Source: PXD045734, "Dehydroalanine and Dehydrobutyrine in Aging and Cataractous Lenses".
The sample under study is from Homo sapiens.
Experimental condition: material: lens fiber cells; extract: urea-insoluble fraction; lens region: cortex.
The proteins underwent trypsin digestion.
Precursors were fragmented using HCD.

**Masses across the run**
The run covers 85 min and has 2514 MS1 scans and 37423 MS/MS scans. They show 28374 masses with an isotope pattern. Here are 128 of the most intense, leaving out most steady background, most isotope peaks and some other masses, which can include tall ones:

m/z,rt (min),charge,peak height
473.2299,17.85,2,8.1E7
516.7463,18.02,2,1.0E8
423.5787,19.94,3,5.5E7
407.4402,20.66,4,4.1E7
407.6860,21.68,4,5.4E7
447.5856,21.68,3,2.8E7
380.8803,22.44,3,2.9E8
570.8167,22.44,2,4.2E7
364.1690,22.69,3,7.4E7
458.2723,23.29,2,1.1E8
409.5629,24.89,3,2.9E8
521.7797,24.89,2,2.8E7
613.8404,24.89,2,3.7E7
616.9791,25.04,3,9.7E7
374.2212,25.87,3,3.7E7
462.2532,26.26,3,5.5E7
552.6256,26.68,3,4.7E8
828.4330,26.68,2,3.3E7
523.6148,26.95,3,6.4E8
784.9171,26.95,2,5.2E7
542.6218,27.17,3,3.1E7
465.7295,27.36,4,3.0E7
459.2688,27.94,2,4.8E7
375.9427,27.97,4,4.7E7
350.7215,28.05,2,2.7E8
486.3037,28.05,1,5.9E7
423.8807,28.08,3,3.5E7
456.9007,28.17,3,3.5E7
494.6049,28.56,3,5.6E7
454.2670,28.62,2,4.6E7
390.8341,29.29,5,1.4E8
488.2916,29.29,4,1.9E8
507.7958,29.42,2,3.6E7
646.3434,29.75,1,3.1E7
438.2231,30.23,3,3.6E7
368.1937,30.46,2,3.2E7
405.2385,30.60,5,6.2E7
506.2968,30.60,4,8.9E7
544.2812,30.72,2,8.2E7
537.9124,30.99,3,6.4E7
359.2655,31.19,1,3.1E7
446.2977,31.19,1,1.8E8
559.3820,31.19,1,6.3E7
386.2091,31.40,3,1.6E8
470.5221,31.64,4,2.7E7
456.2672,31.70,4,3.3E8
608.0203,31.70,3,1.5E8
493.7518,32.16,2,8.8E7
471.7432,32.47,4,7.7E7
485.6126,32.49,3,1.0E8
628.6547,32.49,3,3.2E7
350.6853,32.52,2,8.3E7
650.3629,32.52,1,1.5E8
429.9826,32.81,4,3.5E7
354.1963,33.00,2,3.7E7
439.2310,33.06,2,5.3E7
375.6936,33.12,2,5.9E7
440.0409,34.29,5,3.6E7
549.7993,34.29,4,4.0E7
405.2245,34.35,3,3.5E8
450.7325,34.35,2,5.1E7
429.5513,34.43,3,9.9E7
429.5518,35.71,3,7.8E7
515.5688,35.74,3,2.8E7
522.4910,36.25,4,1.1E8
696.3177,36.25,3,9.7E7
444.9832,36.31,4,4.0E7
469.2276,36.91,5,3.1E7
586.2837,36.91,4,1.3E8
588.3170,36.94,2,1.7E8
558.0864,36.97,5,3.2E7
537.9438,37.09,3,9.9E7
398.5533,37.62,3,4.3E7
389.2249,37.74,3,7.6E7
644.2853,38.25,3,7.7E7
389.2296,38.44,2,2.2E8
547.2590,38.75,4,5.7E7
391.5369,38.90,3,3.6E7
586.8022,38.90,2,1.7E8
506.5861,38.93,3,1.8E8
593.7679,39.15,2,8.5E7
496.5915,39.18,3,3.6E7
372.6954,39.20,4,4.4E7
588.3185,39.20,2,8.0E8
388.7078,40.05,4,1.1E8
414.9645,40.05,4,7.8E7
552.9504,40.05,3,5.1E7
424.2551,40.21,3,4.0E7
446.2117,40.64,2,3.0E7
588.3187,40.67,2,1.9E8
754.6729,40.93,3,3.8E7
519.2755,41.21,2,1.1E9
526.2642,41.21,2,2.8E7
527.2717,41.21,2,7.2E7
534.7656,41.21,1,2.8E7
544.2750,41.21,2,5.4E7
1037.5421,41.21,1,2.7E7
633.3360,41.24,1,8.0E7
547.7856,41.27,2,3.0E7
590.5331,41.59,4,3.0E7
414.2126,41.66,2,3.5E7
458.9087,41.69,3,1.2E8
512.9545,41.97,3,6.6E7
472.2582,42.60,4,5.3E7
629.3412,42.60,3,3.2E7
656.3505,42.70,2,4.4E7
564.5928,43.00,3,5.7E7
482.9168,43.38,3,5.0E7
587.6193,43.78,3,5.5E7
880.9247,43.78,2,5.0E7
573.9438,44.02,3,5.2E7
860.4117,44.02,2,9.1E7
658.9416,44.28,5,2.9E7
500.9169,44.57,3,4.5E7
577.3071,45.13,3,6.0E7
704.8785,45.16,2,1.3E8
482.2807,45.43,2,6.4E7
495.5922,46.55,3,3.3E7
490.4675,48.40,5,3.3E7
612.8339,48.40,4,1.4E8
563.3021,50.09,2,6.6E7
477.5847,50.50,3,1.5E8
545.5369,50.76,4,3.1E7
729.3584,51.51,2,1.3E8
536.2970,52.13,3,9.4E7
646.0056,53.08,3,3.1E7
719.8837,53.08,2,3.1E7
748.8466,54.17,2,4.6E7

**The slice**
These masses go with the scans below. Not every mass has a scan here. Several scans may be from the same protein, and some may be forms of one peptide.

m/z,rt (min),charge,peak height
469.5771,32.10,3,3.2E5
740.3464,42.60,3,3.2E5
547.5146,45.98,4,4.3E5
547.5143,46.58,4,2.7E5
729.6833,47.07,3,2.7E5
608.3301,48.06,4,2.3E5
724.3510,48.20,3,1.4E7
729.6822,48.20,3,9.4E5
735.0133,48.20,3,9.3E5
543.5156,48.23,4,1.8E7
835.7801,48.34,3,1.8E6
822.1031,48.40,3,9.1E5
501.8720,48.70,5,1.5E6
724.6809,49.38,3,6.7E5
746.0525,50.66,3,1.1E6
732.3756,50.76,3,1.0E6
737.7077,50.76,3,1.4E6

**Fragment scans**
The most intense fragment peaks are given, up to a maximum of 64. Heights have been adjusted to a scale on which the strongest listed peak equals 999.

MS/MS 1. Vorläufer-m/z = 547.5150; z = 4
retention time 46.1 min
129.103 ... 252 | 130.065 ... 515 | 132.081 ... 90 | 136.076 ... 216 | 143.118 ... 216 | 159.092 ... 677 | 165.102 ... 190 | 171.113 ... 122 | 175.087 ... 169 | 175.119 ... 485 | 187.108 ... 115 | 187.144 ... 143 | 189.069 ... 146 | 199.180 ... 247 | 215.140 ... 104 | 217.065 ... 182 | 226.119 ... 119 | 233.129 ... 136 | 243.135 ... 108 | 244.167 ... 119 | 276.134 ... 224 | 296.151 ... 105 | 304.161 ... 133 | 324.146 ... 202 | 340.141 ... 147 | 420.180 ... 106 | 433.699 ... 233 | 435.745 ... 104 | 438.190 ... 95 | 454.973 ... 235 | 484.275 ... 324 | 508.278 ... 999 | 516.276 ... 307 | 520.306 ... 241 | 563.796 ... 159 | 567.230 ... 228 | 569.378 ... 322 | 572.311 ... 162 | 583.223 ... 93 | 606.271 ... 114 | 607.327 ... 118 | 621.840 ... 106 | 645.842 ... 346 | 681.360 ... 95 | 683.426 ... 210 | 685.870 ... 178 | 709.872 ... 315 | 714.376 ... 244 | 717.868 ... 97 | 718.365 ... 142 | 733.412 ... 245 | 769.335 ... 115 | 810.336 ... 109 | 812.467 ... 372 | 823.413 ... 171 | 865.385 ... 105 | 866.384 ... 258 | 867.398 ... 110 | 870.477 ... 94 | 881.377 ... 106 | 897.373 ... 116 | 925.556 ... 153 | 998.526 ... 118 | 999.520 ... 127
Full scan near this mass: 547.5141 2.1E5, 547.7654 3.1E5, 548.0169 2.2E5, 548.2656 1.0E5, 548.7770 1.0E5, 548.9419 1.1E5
Rank 1: HWNEW(+15.99)GAFQPQMQSLRR
Est. probability: 70%
Source protein: Beta-crystallin B1 (CRYBB1, P53674), if the peptide is right
Fragment assignments: 508.278 [y8 2+], 159.092 [Imm-W], 175.119 [y1], 645.842 [y10 2+], 709.872 [y12 2+], 567.230 [b4], 276.134 [GAF internal], 324.146 [b2], 572.311 [y9 2+], 563.796 [y9-NH3 2+], 998.526 [y8-NH3], 897.373 [b7], 420.180 [b3-H2O], 296.151 [a2], 438.190 [b3], 681.360 [y11 2+]

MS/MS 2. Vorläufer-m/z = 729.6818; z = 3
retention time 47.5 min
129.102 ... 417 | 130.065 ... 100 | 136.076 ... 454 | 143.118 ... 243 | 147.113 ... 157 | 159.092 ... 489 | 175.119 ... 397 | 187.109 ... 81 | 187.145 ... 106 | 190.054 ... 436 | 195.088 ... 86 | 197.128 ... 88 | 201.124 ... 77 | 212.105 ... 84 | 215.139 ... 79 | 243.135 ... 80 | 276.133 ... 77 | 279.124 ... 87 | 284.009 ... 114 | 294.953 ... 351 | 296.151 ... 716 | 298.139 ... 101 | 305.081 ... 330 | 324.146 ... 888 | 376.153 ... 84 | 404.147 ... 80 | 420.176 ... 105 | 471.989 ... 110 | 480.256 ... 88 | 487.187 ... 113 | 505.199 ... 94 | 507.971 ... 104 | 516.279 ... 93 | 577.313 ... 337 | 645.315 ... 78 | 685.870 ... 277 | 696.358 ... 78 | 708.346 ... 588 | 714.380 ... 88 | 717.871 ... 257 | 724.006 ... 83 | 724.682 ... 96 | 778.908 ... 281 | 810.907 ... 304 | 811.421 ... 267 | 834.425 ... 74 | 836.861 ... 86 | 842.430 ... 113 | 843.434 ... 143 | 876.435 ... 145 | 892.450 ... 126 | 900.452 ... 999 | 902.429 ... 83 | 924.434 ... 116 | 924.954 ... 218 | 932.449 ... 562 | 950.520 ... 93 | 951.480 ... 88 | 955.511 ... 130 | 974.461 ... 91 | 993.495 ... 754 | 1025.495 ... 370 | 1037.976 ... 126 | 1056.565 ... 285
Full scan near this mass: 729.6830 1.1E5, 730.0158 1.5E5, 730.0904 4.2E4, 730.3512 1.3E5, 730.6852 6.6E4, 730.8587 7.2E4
Rank 1: HWNEWGAFQPQM(+15.99)QSLRR
Est. probability: 35%
Source protein: Beta-crystallin B1 (CRYBB1, P53674), if the peptide is right
Fragment assignments: 900.452 [y15-CH4SO 2+], 324.146 [b2], 993.495 [y16-CH4SO 2+], 296.151 [a2], 708.346 [prec-CH4SO 3+], 932.449 [y15 2+], 159.092 [Imm-W], 175.119 [y1], 1025.495 [y16 2+], 810.907 [y13 2+], 778.908 [y13-CH4SO 2+], 685.870 [y12-CH4SO 2+], 717.871 [y12 2+], 420.176 [b3-H2O], 516.279 [y8 2+], 724.006 [prec-NH3 3+], 645.315 [y10-NH3 2+], 276.133 [GAF internal]

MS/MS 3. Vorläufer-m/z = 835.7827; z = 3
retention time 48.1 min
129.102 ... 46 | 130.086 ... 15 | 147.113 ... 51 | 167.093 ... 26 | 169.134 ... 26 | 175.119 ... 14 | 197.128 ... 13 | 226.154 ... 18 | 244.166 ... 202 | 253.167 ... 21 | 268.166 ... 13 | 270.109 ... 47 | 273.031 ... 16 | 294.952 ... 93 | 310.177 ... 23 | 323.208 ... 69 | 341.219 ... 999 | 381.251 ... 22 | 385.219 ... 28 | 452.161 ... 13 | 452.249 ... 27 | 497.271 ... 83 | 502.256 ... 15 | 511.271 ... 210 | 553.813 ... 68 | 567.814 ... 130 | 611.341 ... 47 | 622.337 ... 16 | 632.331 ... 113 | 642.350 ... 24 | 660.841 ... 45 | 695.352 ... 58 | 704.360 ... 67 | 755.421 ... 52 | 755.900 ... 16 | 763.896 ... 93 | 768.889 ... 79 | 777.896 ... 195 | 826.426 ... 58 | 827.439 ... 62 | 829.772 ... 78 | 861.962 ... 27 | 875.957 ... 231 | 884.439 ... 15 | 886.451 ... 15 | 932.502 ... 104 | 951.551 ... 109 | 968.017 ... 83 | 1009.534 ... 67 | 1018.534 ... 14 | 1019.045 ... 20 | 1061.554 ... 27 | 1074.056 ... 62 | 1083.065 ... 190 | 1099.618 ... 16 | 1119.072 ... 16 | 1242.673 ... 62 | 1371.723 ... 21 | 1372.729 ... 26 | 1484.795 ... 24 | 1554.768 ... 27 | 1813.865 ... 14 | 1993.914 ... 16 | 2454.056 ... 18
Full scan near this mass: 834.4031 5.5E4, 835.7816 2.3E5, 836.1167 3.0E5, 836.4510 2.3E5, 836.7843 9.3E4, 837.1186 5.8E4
Rank 1: LRDKQWH(+57.02)LEGSFPVLATEPPK
Est. probability: 75%
Competing matches: LRDK(+57.02)QWHLEGSFPVLATEPPK 10%
Source protein: Beta-crystallin B1 (CRYBB1, P53674)
Fragment assignments (best match): 341.219 [y3], 875.957 [b14 2+], 511.271 [b7 2+], 244.166 [y2], 777.896 [b12 2+], 1083.065 [b18 2+], 567.814 [b8 2+], 632.331 [b9 2+], 951.551 [y9], 932.502 [b15 2+], 968.017 [b16 2+], 768.889 [b12-H2O 2+], 829.772 [prec-H2O 3+], 323.208 [y3-H2O], 704.360 [b11 2+], 1009.534 [b17-H2O 2+], 827.439 [b6], 1242.673 [y12], 1074.056 [b18-H2O 2+], 695.352 [b11-H2O 2+], 826.426 [b13 2+], 755.421 [y7], 147.113 [y1], 611.341 [PVLATE internal], 129.102 [y1-H2O], 660.841 [b10 2+], 385.219 [b3], 452.249 [y4-H2O], 1554.768 [b12], 1372.729 [y13 iso1], 169.134 [PV-CO internal], 642.350 [y6], 1484.795 [y14], 381.251 [PVLA internal], 253.167 [b2-NH3], 1371.723 [y13], 226.154 [y2-H2O], 130.086 [y1-NH3], 502.256 [b7-H2O 2+], 1018.534 [b17 2+], 197.128 [PV internal]

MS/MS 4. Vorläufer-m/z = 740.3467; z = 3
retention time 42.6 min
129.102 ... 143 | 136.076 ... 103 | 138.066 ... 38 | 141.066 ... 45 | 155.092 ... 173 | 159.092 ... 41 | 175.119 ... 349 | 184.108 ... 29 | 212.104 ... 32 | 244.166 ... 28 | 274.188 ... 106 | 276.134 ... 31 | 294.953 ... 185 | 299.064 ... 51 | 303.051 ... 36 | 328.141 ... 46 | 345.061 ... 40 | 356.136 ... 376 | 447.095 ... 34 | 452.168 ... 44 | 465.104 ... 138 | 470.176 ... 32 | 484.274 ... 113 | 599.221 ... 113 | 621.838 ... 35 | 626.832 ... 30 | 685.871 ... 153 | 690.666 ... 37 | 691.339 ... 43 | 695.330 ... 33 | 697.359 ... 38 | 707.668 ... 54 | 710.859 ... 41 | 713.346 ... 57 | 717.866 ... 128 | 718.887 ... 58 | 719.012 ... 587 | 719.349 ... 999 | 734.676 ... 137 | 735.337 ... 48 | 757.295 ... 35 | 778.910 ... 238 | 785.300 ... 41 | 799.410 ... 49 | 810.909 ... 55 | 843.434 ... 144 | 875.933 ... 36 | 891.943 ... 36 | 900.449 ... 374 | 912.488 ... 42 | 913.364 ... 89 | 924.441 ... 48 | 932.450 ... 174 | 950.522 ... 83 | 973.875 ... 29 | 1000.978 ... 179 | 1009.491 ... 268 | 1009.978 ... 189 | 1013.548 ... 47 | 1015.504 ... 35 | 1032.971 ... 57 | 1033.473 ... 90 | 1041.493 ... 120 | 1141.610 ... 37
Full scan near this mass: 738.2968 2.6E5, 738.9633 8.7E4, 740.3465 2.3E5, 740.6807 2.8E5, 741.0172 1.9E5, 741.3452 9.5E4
Rank 1: HW(+31.99)NEWGAFQPQM(+15.99)QSLRR
Est. probability: 35%
Source protein: Beta-crystallin B1 (CRYBB1, P53674), if the peptide is right
Fragment assignments: 719.349 [prec-CH4SO 3+ iso1], 719.012 [prec-CH4SO 3+], 356.136 [b2], 900.449 [y15-CH4SO 2+], 175.119 [y1], 1009.491 [y16-CH4SO 2+], 778.910 [y13-CH4SO 2+], 932.450 [y15 2+], 685.871 [y12-CH4SO 2+], 734.676 [prec-NH3 3+], 717.866 [y12 2+], 1041.493 [y16 2+], 599.221 [b4], 1033.473 [y16-NH3 2+ iso1], 913.364 [b7], 1032.971 [y16-NH3 2+], 810.909 [y13 2+], 328.141 [a2], 452.168 [b3-H2O], 785.300 [b5], 159.092 [Imm-W], 470.176 [b3], 276.134 [GAF internal]

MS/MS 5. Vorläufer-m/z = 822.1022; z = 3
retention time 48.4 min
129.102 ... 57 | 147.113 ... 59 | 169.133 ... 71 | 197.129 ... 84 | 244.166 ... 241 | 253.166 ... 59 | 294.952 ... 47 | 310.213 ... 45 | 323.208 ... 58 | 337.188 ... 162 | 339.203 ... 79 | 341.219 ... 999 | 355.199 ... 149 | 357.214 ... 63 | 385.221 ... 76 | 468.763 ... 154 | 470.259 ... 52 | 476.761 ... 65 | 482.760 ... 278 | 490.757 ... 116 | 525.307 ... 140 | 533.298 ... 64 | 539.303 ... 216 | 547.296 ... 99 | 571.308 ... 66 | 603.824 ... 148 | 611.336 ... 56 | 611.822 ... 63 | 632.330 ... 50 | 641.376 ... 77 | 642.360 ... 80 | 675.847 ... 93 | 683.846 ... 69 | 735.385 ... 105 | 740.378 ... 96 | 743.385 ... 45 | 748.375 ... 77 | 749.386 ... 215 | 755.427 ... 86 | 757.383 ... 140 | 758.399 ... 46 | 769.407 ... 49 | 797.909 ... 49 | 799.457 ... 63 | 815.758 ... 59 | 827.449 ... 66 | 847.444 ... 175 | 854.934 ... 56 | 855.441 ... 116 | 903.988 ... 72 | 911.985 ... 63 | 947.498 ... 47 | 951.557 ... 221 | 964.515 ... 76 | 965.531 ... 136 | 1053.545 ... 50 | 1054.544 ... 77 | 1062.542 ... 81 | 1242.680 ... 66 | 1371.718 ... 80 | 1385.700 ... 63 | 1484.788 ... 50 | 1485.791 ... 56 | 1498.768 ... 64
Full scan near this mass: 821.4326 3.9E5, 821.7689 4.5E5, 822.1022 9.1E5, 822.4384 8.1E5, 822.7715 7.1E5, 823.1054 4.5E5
Rank 1: LRDKQWH(+15.99)LEGSFPVLATEPPK
Est. probability: 35%
Competing matches: LRDKQWHLEGSFP(+15.99)VLATEPPK 5%
Source protein: Beta-crystallin B1 (CRYBB1, P53674), if the peptide is right
Fragment assignments (best match): 341.219 [y3], 244.166 [y2], 951.557 [y9], 757.383 [b12 2+], 490.757 [b7 2+], 855.441 [b14 2+], 547.296 [b8 2+], 755.427 [y7], 197.129 [PV internal], 1062.542 [b18 2+], 1371.718 [y13], 748.375 [b12-H2O 2+], 641.376 [b5], 385.221 [b3], 169.133 [PV-CO internal], 683.846 [b11 2+], 571.308 [y5], 1242.680 [y12], 827.449 [b6], 799.457 [a6], 611.822 [b9 2+], 911.985 [b15 2+], 253.166 [b2-NH3], 147.113 [y1], 323.208 [y3-H2O], 129.102 [y1-H2O], 611.336 [PVLATE internal], 1485.791 [y14 iso1], 470.259 [y4], 1484.788 [y14], 1053.545 [b18-H2O 2+], 947.498 [b16 2+], 310.213 [PVL internal]

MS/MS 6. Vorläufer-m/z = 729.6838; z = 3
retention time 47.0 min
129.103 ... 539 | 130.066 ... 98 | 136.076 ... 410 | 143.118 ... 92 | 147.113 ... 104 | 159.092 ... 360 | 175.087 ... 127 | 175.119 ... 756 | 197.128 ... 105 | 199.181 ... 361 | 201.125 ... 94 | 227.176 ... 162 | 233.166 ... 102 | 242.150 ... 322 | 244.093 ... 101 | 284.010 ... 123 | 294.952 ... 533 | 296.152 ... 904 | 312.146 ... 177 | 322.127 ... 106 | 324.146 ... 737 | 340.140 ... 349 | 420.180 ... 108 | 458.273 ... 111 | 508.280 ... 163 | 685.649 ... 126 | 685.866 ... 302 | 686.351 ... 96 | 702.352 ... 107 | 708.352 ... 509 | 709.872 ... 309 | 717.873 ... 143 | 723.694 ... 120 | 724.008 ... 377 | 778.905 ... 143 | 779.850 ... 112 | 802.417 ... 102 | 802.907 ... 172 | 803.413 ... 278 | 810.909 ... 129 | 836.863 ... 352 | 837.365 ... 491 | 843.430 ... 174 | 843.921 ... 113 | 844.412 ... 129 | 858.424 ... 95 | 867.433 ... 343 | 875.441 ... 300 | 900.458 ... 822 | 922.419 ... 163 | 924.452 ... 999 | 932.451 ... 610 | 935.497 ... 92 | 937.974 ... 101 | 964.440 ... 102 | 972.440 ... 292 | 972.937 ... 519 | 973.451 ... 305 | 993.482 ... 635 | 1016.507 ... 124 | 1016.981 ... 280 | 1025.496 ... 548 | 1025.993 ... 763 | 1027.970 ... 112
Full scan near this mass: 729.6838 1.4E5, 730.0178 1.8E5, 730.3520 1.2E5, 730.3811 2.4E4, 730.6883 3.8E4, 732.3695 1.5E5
Rank 1: HWNEW(+15.99)GAFQPQMQSLRR
Est. probability: 25%
Competing matches: HW(+15.99)NEWGAFQPQMQSLRR 5%
Source protein: Beta-crystallin B1 (CRYBB1, P53674), if the peptide is right
Fragment assignments (best match): 296.152 [a2], 1025.993 [y16 2+ iso1], 175.119 [y1], 324.146 [b2], 932.451 [y15 2+], 1025.496 [y16 2+], 724.008 [prec-NH3 3+], 159.092 [Imm-W], 709.872 [y12 2+], 1016.981 [y16-NH3 2+], 508.280 [y8 2+], 810.909 [y13 2+], 420.180 [b3-H2O]

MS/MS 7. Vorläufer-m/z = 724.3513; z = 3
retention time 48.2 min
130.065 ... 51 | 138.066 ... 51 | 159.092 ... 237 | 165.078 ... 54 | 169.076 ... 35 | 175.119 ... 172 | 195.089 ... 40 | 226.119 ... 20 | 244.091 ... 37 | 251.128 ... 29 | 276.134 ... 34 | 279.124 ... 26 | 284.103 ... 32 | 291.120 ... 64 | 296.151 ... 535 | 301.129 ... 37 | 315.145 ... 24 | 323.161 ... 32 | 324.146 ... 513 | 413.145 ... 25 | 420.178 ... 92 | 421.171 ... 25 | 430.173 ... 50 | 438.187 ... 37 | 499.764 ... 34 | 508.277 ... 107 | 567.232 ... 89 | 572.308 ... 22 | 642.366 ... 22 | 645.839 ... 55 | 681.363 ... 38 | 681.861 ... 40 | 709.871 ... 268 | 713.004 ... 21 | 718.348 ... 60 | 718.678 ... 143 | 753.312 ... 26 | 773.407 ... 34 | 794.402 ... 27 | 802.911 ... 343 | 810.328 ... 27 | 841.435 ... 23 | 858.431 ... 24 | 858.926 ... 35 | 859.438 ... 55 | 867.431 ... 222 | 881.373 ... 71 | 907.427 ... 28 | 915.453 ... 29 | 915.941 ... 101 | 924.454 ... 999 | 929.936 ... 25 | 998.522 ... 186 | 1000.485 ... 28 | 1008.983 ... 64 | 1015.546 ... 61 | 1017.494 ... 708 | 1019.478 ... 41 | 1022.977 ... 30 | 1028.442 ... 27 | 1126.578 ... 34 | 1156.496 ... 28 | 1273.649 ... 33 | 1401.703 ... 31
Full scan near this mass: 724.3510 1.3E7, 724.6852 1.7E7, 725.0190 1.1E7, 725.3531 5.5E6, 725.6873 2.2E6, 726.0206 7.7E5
Rank 1: HWNEWGAFQPQMQSLRR
Est. probability: 99%
Source protein: Beta-crystallin B1 (CRYBB1, P53674)
Fragment assignments: 924.454 [y15 2+], 1017.494 [y16 2+], 296.151 [a2], 324.146 [b2], 802.911 [y13 2+], 709.871 [y12 2+], 159.092 [Imm-W], 867.431 [y14 2+], 998.522 [y8-NH3], 175.119 [y1], 718.678 [prec-NH3 3+], 508.277 [y8 2+], 915.941 [y15-NH3 2+], 420.178 [b3-H2O], 567.232 [b4], 881.373 [b7], 1008.983 [y16-NH3 2+], 1015.546 [y8], 718.348 [prec-H2O 3+], 645.839 [y10 2+], 430.173 [WNE internal], 681.861 [y11 2+ iso1], 681.363 [y11 2+], 301.129 [WN internal], 438.187 [b3], 244.091 [NE internal], 858.926 [y14-NH3 2+], 1126.578 [y9-NH3], 499.764 [y8-NH3 2+], 773.407 [y6-NH3], 276.134 [FQ internal], 1273.649 [y10-NH3], 1401.703 [y12-NH3], 915.453 [y15-H2O 2+], 1156.496 [b9], 1028.442 [b8], 794.402 [y13-NH3 2+], 810.328 [b6], 753.312 [b5], 858.431 [y14-H2O 2+], 315.145 [WGA internal], 572.308 [y9 2+], 642.366 [y5-NH3], 226.119 [QP internal]

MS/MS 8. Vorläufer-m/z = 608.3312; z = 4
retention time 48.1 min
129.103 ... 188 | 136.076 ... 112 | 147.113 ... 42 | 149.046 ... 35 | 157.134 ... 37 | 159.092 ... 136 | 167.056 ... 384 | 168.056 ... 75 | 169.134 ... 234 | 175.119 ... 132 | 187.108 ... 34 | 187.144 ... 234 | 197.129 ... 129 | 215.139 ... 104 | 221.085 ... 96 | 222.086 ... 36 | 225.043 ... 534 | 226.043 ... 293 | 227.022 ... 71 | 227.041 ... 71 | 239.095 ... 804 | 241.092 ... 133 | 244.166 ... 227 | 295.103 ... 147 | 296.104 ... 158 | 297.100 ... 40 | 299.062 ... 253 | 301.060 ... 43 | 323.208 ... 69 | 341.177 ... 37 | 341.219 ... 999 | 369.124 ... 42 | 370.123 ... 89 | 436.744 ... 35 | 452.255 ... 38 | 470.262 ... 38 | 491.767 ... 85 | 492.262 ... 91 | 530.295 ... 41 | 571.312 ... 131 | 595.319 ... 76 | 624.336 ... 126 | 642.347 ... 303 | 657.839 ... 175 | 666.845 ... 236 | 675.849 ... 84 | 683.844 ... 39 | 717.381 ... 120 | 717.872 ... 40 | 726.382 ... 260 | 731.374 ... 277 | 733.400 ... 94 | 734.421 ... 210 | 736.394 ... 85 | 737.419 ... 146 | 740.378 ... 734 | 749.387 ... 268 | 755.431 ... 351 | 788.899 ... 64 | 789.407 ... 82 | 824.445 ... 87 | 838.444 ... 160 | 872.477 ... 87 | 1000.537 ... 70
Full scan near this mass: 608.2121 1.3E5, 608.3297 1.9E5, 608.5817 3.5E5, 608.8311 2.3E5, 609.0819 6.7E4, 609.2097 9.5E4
Rank 1: no reliable match

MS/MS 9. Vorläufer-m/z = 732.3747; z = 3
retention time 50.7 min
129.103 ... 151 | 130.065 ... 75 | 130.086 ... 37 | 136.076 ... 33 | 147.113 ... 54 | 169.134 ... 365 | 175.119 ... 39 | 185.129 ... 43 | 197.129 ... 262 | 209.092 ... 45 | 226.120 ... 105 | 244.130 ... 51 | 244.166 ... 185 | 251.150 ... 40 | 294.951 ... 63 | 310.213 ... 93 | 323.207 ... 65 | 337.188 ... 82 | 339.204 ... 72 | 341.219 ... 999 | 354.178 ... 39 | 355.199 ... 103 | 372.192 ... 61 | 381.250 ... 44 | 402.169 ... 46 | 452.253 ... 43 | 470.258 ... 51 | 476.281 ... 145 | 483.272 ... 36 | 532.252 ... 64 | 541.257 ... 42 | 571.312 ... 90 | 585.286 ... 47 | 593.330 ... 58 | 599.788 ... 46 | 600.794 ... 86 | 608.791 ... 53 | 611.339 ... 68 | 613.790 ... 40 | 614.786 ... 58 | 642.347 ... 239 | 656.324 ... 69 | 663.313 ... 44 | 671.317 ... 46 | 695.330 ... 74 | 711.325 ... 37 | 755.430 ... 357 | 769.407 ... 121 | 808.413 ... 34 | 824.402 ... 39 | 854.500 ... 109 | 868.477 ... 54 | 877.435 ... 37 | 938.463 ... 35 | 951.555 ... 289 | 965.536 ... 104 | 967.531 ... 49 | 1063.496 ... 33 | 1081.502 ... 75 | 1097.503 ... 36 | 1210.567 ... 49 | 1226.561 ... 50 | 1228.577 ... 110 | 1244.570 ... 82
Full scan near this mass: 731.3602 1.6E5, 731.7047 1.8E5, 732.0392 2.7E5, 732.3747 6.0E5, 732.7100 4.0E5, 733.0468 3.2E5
Rank 1: DKQWH(+15.99)LEGSFPVLATEPPK
Est. probability: 15%
Competing matches: DKQW(+15.99)HLEGSFPVLATEPPK 15%; DKQWHLEGSFP(+15.99)VLATEPPK 10%
Source protein: Beta-crystallin B1 (CRYBB1, P53674), if the peptide is right
Fragment assignments (best match): 341.219 [y3], 169.134 [PV-CO internal], 755.430 [y7], 951.555 [y9], 197.129 [PV internal], 642.347 [y6], 244.166 [y2], 129.103 [y1-H2O], 476.281 [y9 2+], 854.500 [y8], 226.120 [b2-H2O], 310.213 [PVL internal], 571.312 [y5], 1244.570 [b10], 611.339 [PVLATE internal], 323.207 [y3-H2O], 372.192 [b3], 593.330 [y11 2+], 147.113 [y1], 244.130 [b2], 470.258 [y4], 1226.561 [b10-H2O], 671.317 [b11 2+], 381.250 [PVLA internal], 185.129 [LA internal], 452.253 [y4-H2O], 613.790 [b10-H2O 2+], 824.402 [b6], 354.178 [b3-H2O], 711.325 [b5], 130.086 [y1-NH3], 1097.503 [b9]

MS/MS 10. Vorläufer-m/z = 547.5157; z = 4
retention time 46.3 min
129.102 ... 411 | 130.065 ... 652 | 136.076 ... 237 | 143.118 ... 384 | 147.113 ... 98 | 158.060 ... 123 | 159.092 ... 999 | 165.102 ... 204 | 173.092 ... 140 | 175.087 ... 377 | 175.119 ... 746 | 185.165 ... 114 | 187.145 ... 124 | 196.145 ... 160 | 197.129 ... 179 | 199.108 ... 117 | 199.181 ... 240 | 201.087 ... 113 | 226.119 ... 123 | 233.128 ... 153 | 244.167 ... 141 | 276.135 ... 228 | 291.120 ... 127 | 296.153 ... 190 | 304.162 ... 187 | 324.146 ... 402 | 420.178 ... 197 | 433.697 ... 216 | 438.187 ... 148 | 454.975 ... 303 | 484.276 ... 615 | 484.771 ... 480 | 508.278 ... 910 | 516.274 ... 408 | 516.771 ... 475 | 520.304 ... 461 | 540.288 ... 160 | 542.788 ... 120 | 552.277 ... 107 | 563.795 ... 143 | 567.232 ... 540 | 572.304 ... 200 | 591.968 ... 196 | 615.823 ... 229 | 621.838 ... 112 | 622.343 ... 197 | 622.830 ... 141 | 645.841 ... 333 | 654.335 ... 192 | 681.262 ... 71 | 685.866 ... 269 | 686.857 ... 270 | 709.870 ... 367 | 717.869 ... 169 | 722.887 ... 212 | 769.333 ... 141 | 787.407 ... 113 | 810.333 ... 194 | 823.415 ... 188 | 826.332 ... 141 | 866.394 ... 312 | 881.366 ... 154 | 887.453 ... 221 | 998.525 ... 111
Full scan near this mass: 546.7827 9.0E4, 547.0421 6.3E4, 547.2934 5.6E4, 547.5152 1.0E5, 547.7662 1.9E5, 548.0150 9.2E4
Against scan 7, this peptide measures about 16.00 Da heavier. Shared peaks include that scan's b2, b3, b4, y1, y8 2+, y9 2+, y10 2+ and y12 2+. Moved by the same mass: scan 7's b6 to 826.332.
Rank 1: HWNEW(+15.99)GAFQPQMQSLRR
Est. probability: 70%
Source protein: Beta-crystallin B1 (CRYBB1, P53674), if the peptide is right
Fragment assignments: 159.092 [Imm-W], 508.278 [y8 2+], 175.119 [y1], 567.232 [b4], 324.146 [b2], 709.870 [y12 2+], 645.841 [y10 2+], 276.135 [GAF internal], 572.304 [y9 2+], 420.178 [b3-H2O], 296.153 [a2], 438.187 [b3], 563.795 [y9-NH3 2+], 826.332 [b6], 998.525 [y8-NH3]

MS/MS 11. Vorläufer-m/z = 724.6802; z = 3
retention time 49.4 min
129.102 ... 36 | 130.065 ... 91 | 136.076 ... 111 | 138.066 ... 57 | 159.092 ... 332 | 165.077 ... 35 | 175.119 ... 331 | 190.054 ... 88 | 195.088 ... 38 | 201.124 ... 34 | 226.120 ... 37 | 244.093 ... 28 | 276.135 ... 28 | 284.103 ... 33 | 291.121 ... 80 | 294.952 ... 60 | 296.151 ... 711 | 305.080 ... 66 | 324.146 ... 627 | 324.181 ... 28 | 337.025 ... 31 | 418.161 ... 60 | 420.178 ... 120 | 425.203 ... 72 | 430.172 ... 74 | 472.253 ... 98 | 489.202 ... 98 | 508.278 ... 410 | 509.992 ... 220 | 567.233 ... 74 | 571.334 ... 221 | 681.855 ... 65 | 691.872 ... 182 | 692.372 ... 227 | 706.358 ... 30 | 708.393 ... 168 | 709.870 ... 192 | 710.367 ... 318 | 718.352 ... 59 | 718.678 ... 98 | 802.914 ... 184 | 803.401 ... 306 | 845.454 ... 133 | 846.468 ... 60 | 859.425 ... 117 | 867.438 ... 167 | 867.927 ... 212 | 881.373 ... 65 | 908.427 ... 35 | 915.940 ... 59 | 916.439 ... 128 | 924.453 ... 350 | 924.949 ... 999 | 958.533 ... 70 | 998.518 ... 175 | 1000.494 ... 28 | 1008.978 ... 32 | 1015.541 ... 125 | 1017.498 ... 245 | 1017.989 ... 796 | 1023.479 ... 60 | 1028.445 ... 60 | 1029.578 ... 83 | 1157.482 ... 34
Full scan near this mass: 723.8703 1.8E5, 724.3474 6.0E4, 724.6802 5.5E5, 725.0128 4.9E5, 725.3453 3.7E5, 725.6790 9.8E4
Against scan 7, the neutral mass is about 0.99 Da heavier. Shared peaks include scan 7's b2, b4, b7, b8, y1, y8 and y8 2+. Shifted by that mass, divided by the ion's charge: scan 7's b9 to 1157.482, y11 2+ to 681.855, y12 2+ to 710.367, y13 2+ to 803.401, y14 2+ to 867.927.
Rank 1: HWNEWGAFQ(+0.98)PQMQSLRR
Est. probability: 99%
Source protein: Beta-crystallin B1 (CRYBB1, P53674)
Fragment assignments: 924.949 [y15 2+], 1017.989 [y16 2+], 296.151 [a2], 324.146 [b2], 508.278 [y8 2+], 159.092 [Imm-W], 175.119 [y1], 710.367 [y12 2+], 803.401 [y13 2+], 867.927 [y14 2+], 998.518 [y8-NH3], 916.439 [y15-NH3 2+], 1015.541 [y8], 420.178 [b3-H2O], 718.678 [prec-H2O 3+], 567.233 [b4], 430.172 [WNE internal], 881.373 [b7], 681.855 [y11 2+], 1028.445 [b8], 915.940 [y15-H2O 2+], 226.120 [PQ internal], 201.124 [SL internal], 1157.482 [b9], 1008.978 [y16-H2O 2+], 276.135 [GAF internal], 244.093 [NE internal]

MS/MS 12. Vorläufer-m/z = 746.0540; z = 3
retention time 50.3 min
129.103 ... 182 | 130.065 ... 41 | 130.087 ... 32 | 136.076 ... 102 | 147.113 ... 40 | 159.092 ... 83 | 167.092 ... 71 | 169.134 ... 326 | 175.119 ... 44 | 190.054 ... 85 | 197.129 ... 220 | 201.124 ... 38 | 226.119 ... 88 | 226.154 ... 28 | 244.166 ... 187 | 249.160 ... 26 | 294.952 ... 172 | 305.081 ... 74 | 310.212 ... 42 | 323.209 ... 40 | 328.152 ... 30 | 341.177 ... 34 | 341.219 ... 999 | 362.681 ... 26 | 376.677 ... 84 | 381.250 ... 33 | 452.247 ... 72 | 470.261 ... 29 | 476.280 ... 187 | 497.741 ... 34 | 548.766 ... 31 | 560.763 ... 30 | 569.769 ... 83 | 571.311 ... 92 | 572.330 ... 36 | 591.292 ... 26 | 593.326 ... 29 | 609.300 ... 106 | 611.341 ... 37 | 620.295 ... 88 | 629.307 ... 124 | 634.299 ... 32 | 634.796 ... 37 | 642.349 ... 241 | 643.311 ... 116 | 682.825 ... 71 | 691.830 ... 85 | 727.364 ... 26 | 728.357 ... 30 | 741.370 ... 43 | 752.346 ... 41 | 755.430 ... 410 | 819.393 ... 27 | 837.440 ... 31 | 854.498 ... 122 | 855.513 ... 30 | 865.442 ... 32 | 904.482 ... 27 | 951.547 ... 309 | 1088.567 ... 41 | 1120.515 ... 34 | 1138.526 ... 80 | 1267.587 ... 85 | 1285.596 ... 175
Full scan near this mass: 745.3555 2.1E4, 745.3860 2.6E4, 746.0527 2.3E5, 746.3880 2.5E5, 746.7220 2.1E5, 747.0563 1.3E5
Rank 1: DKQWH(+57.02)LEGSFPVLATEPPK
Est. probability: 25%
Competing matches: (+57.02)-DKQWHLEGSFPVLATEPPK 20%; DK(+57.02)QWHLEGSFPVLATEPPK 20%; D(+57.02)KQWHLEGSFPVLATEPPK 10%
Source protein: Beta-crystallin B1 (CRYBB1, P53674), if the peptide is right
Fragment assignments (best match): 341.219 [y3], 755.430 [y7], 169.134 [PV-CO internal], 951.547 [y9], 642.349 [y6], 197.129 [PV internal], 476.280 [y9 2+], 244.166 [y2], 129.103 [y1-H2O], 1285.596 [b10], 854.498 [y8], 643.311 [b10 2+], 571.311 [y5], 226.119 [b2-H2O], 1267.587 [b10-H2O], 691.830 [b11 2+], 376.677 [b5 2+], 569.769 [b9 2+], 159.092 [Imm-W], 1138.526 [b9], 452.247 [y4-H2O], 682.825 [b11-H2O 2+], 741.370 [b12 2+], 310.212 [PVL internal], 752.346 [b5], 147.113 [y1], 323.209 [y3-H2O], 634.796 [b10-NH3 2+], 611.341 [PVLATE internal], 1120.515 [b9-H2O], 497.741 [b7 2+], 381.250 [PVLA internal], 634.299 [b10-H2O 2+], 865.442 [b6], 130.087 [y1-NH3], 837.440 [a6], 560.763 [b9-H2O 2+], 328.152 [TEP internal], 470.261 [y4], 593.326 [y11 2+], 226.154 [y2-H2O]

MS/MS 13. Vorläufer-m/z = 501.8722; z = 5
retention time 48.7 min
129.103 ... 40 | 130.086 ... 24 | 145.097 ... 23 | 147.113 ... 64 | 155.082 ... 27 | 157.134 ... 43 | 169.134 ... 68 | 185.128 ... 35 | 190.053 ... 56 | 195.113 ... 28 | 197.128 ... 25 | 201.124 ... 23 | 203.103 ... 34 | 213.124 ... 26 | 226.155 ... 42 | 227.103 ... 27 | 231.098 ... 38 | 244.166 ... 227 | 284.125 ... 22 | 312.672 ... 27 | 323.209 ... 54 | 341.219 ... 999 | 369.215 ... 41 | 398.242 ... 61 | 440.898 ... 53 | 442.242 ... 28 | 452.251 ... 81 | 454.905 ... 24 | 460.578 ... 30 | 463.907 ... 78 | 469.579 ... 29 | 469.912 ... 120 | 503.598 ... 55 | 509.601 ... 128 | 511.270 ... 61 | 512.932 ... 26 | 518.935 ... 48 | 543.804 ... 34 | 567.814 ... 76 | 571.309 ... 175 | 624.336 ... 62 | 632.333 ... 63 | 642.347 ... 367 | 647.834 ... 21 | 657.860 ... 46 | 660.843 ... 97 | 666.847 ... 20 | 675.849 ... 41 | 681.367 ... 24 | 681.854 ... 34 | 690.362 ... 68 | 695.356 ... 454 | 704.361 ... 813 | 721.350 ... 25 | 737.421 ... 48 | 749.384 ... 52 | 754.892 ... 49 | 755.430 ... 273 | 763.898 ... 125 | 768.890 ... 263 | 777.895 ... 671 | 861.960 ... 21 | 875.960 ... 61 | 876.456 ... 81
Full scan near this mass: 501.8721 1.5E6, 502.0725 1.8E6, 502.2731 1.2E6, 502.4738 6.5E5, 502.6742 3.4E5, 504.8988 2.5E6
Rank 1: LRD(+57.02)KQWHLEGSFPVLATEPPK
Est. probability: 35%
Competing matches: (+57.02)-LRDKQWHLEGSFPVLATEPPK 20%; LRDK(+57.02)QWHLEGSFPVLATEPPK 5%
Source protein: Beta-crystallin B1 (CRYBB1, P53674), if the peptide is right
Fragment assignments (best match): 341.219 [y3], 704.361 [b11 2+], 777.895 [b12 2+], 695.356 [b11-H2O 2+], 642.347 [y6], 755.430 [y7], 768.890 [b12-H2O 2+], 244.166 [y2], 571.309 [y5], 469.912 [b11 3+], 660.843 [b10 2+], 876.456 [b14 2+ iso1], 452.251 [y4-H2O], 567.814 [b8 2+], 169.134 [PV-CO internal], 147.113 [y1], 632.333 [b9 2+], 624.336 [y6-H2O], 875.960 [b14 2+], 511.270 [b7 2+], 323.209 [y3-H2O], 440.898 [b10 3+], 518.935 [b12 3+], 737.421 [y7-H2O], 157.134 [LA-CO internal], 226.155 [y2-H2O], 369.215 [y7-H2O 2+], 129.103 [y1-H2O], 231.098 [TE internal], 185.128 [LA internal], 203.103 [TE-CO internal], 442.242 [b3], 195.113 [PP internal], 227.103 [EP internal], 312.672 [y6-H2O 2+], 197.128 [PV internal], 681.367 [b5-NH3], 130.086 [y1-NH3]

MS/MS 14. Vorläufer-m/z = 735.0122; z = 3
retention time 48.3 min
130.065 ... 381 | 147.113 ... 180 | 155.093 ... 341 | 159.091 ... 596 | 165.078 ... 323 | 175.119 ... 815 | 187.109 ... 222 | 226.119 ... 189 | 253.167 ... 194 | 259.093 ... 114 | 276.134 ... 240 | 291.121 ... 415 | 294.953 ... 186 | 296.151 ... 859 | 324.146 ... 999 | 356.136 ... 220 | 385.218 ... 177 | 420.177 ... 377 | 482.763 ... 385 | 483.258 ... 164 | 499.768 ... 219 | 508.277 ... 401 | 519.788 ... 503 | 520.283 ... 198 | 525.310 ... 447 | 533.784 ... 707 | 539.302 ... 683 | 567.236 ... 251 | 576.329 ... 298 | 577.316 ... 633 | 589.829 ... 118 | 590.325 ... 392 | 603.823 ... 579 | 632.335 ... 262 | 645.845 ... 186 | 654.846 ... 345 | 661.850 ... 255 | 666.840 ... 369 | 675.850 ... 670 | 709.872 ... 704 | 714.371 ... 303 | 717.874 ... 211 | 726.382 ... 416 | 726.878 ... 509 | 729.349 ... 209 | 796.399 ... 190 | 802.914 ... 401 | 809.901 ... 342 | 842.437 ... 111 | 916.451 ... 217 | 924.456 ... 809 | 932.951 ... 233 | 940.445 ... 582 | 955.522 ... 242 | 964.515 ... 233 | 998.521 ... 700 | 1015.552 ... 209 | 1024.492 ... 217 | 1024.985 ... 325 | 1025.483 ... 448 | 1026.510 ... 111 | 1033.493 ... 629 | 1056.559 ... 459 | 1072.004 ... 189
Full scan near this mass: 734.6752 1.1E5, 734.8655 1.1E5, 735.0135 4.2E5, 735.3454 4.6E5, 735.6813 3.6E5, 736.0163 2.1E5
Rank 1: HW(+31.99)NEWGAFQPQMQSLRR
Est. probability: 30%
Competing matches: HWNEW(+31.99)GAFQPQMQSLRR 5%
Source protein: Beta-crystallin B1 (CRYBB1, P53674), if the peptide is right
Fragment assignments (best match): 175.119 [y1], 924.456 [y15 2+], 709.872 [y12 2+], 998.521 [y8-NH3], 1033.493 [y16 2+], 159.091 [Imm-W], 1025.483 [y16-NH3 2+ iso1], 508.277 [y8 2+], 802.914 [y13 2+], 1024.985 [y16-NH3 2+], 276.134 [GAF internal], 356.136 [b2], 499.768 [y8-NH3 2+], 1024.492 [y16-H2O 2+], 729.349 [prec-NH3 3+], 1015.552 [y8], 645.845 [y10 2+]

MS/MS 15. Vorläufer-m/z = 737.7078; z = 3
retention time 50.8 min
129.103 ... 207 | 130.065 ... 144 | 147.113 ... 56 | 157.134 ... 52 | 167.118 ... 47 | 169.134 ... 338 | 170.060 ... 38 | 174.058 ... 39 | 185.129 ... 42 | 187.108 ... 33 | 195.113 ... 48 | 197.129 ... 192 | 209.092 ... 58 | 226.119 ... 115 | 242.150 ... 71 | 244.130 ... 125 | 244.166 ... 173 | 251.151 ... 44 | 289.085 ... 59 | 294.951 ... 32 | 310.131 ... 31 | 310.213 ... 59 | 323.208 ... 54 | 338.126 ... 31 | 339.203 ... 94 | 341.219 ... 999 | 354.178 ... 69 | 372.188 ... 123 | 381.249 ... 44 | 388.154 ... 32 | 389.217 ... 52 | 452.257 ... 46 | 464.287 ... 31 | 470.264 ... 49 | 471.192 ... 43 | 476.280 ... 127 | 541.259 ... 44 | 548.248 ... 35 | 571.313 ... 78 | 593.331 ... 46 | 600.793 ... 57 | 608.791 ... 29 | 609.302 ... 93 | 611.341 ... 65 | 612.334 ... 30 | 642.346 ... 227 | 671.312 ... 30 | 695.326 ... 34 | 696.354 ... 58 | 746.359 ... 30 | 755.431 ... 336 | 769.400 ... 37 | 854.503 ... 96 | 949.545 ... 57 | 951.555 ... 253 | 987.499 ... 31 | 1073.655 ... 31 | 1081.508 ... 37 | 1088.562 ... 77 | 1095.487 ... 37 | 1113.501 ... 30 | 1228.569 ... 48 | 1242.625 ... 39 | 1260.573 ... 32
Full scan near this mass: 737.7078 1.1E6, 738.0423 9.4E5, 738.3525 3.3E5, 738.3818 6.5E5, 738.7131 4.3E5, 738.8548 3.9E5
Rank 1: DKQW(+31.99)HLEGSFPVLATEPPK
Est. probability: 40%
Source protein: Beta-crystallin B1 (CRYBB1, P53674), if the peptide is right
Fragment assignments: 341.219 [y3], 169.134 [PV-CO internal], 755.431 [y7], 951.555 [y9], 642.346 [y6], 129.103 [y1-H2O], 197.129 [PV internal], 244.166 [y2], 476.280 [y9 2+], 244.130 [b2], 372.188 [b3], 226.119 [b2-H2O], 854.503 [y8], 571.313 [y5], 354.178 [b3-H2O], 611.341 [PVLATE internal], 310.213 [PVL internal], 147.113 [y1], 323.208 [y3-H2O], 157.134 [LA-CO internal], 470.264 [y4], 195.113 [PP internal], 167.118 [PP-CO internal], 593.331 [y11 2+], 381.249 [PVLA internal], 251.151 [HL internal], 185.129 [LA internal], 1095.487 [b9-H2O], 548.248 [b9-H2O 2+], 1260.573 [b10], 1113.501 [b9]

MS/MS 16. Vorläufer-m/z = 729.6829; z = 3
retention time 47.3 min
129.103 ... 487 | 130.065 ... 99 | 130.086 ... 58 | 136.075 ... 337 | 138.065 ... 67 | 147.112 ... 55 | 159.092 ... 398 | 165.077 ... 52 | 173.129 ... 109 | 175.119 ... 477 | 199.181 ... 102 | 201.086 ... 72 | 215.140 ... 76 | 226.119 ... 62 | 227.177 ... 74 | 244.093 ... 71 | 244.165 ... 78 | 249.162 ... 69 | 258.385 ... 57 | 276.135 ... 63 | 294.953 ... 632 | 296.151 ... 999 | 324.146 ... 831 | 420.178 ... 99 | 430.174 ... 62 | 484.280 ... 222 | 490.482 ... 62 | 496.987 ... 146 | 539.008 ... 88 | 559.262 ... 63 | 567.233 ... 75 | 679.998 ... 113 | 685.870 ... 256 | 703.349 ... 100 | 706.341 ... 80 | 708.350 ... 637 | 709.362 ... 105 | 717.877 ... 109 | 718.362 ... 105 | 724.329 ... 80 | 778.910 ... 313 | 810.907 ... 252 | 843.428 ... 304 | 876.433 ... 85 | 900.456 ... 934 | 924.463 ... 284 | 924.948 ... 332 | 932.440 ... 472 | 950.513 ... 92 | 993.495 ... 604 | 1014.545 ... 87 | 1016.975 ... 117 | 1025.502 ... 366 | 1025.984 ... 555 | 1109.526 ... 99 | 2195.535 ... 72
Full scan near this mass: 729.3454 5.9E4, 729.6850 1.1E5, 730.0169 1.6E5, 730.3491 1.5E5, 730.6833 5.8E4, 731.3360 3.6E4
Rank 1: HWNEWGAFQPQM(+15.99)QSLRR
Est. probability: 30%
Competing matches: HWNEWGAFQP(+15.99)QMQSLRR 5%
Source protein: Beta-crystallin B1 (CRYBB1, P53674), if the peptide is right
Fragment assignments (best match): 296.151 [a2], 900.456 [y15-CH4SO 2+], 324.146 [b2], 708.350 [prec-CH4SO 3+], 993.495 [y16-CH4SO 2+], 175.119 [y1], 932.440 [y15 2+], 159.092 [Imm-W], 1025.502 [y16 2+], 778.910 [y13-CH4SO 2+], 685.870 [y12-CH4SO 2+], 810.907 [y13 2+], 1016.975 [y16-NH3 2+], 717.877 [y12 2+], 709.362 [y12-NH3 2+], 420.178 [b3-H2O], 567.233 [b4], 276.135 [GAF internal], 430.174 [WNE internal]

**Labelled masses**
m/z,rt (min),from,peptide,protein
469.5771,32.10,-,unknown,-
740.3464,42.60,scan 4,HW(+31.99)NEWGAFQPQM(+15.99)QSLRR (only a guess),"CRYBB1, if the peptide is right"
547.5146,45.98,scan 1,HWNEW(+15.99)GAFQPQMQSLRR (uncertain),"CRYBB1, if the peptide is right"
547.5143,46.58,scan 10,HWNEW(+15.99)GAFQPQMQSLRR (uncertain),"CRYBB1, if the peptide is right"
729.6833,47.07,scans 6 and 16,HWNEWGAFQPQM(+15.99)QSLRR (only a guess),"CRYBB1, if the peptide is right"
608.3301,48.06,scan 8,unknown,-
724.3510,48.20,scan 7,HWNEWGAFQPQMQSLRR,CRYBB1
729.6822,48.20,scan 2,HWNEWGAFQPQM(+15.99)QSLRR (only a guess),"CRYBB1, if the peptide is right"
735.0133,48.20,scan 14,HW(+31.99)NEWGAFQPQMQSLRR (only a guess),"CRYBB1, if the peptide is right"
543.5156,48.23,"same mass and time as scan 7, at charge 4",HWNEWGAFQPQMQSLRR,CRYBB1
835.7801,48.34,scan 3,LRDKQWH(+57.02)LEGSFPVLATEPPK (site uncertain),CRYBB1
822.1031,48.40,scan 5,LRDKQWH(+15.99)LEGSFPVLATEPPK (only a guess),"CRYBB1, if the peptide is right"
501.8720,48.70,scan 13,LRD(+57.02)KQWHLEGSFPVLATEPPK (only a guess),"CRYBB1, if the peptide is right"
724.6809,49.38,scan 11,HWNEWGAFQ(+0.98)PQMQSLRR,CRYBB1
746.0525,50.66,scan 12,DKQWH(+57.02)LEGSFPVLATEPPK (only a guess),"CRYBB1, if the peptide is right"
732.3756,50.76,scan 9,DKQWH(+15.99)LEGSFPVLATEPPK (only a guess),"CRYBB1, if the peptide is right"
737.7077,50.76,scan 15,DKQW(+31.99)HLEGSFPVLATEPPK (only a guess),"CRYBB1, if the peptide is right"

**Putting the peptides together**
- Scans 3, 7 and 11: 2 peptides of Beta-crystallin B1 (CRYBB1, P53674). These scans cover residues 215-252 of its 252 residues. Scans 1, 2, 4, 5, 6, 9, 10, 12, 13, 14, 15 and 16 may belong here too.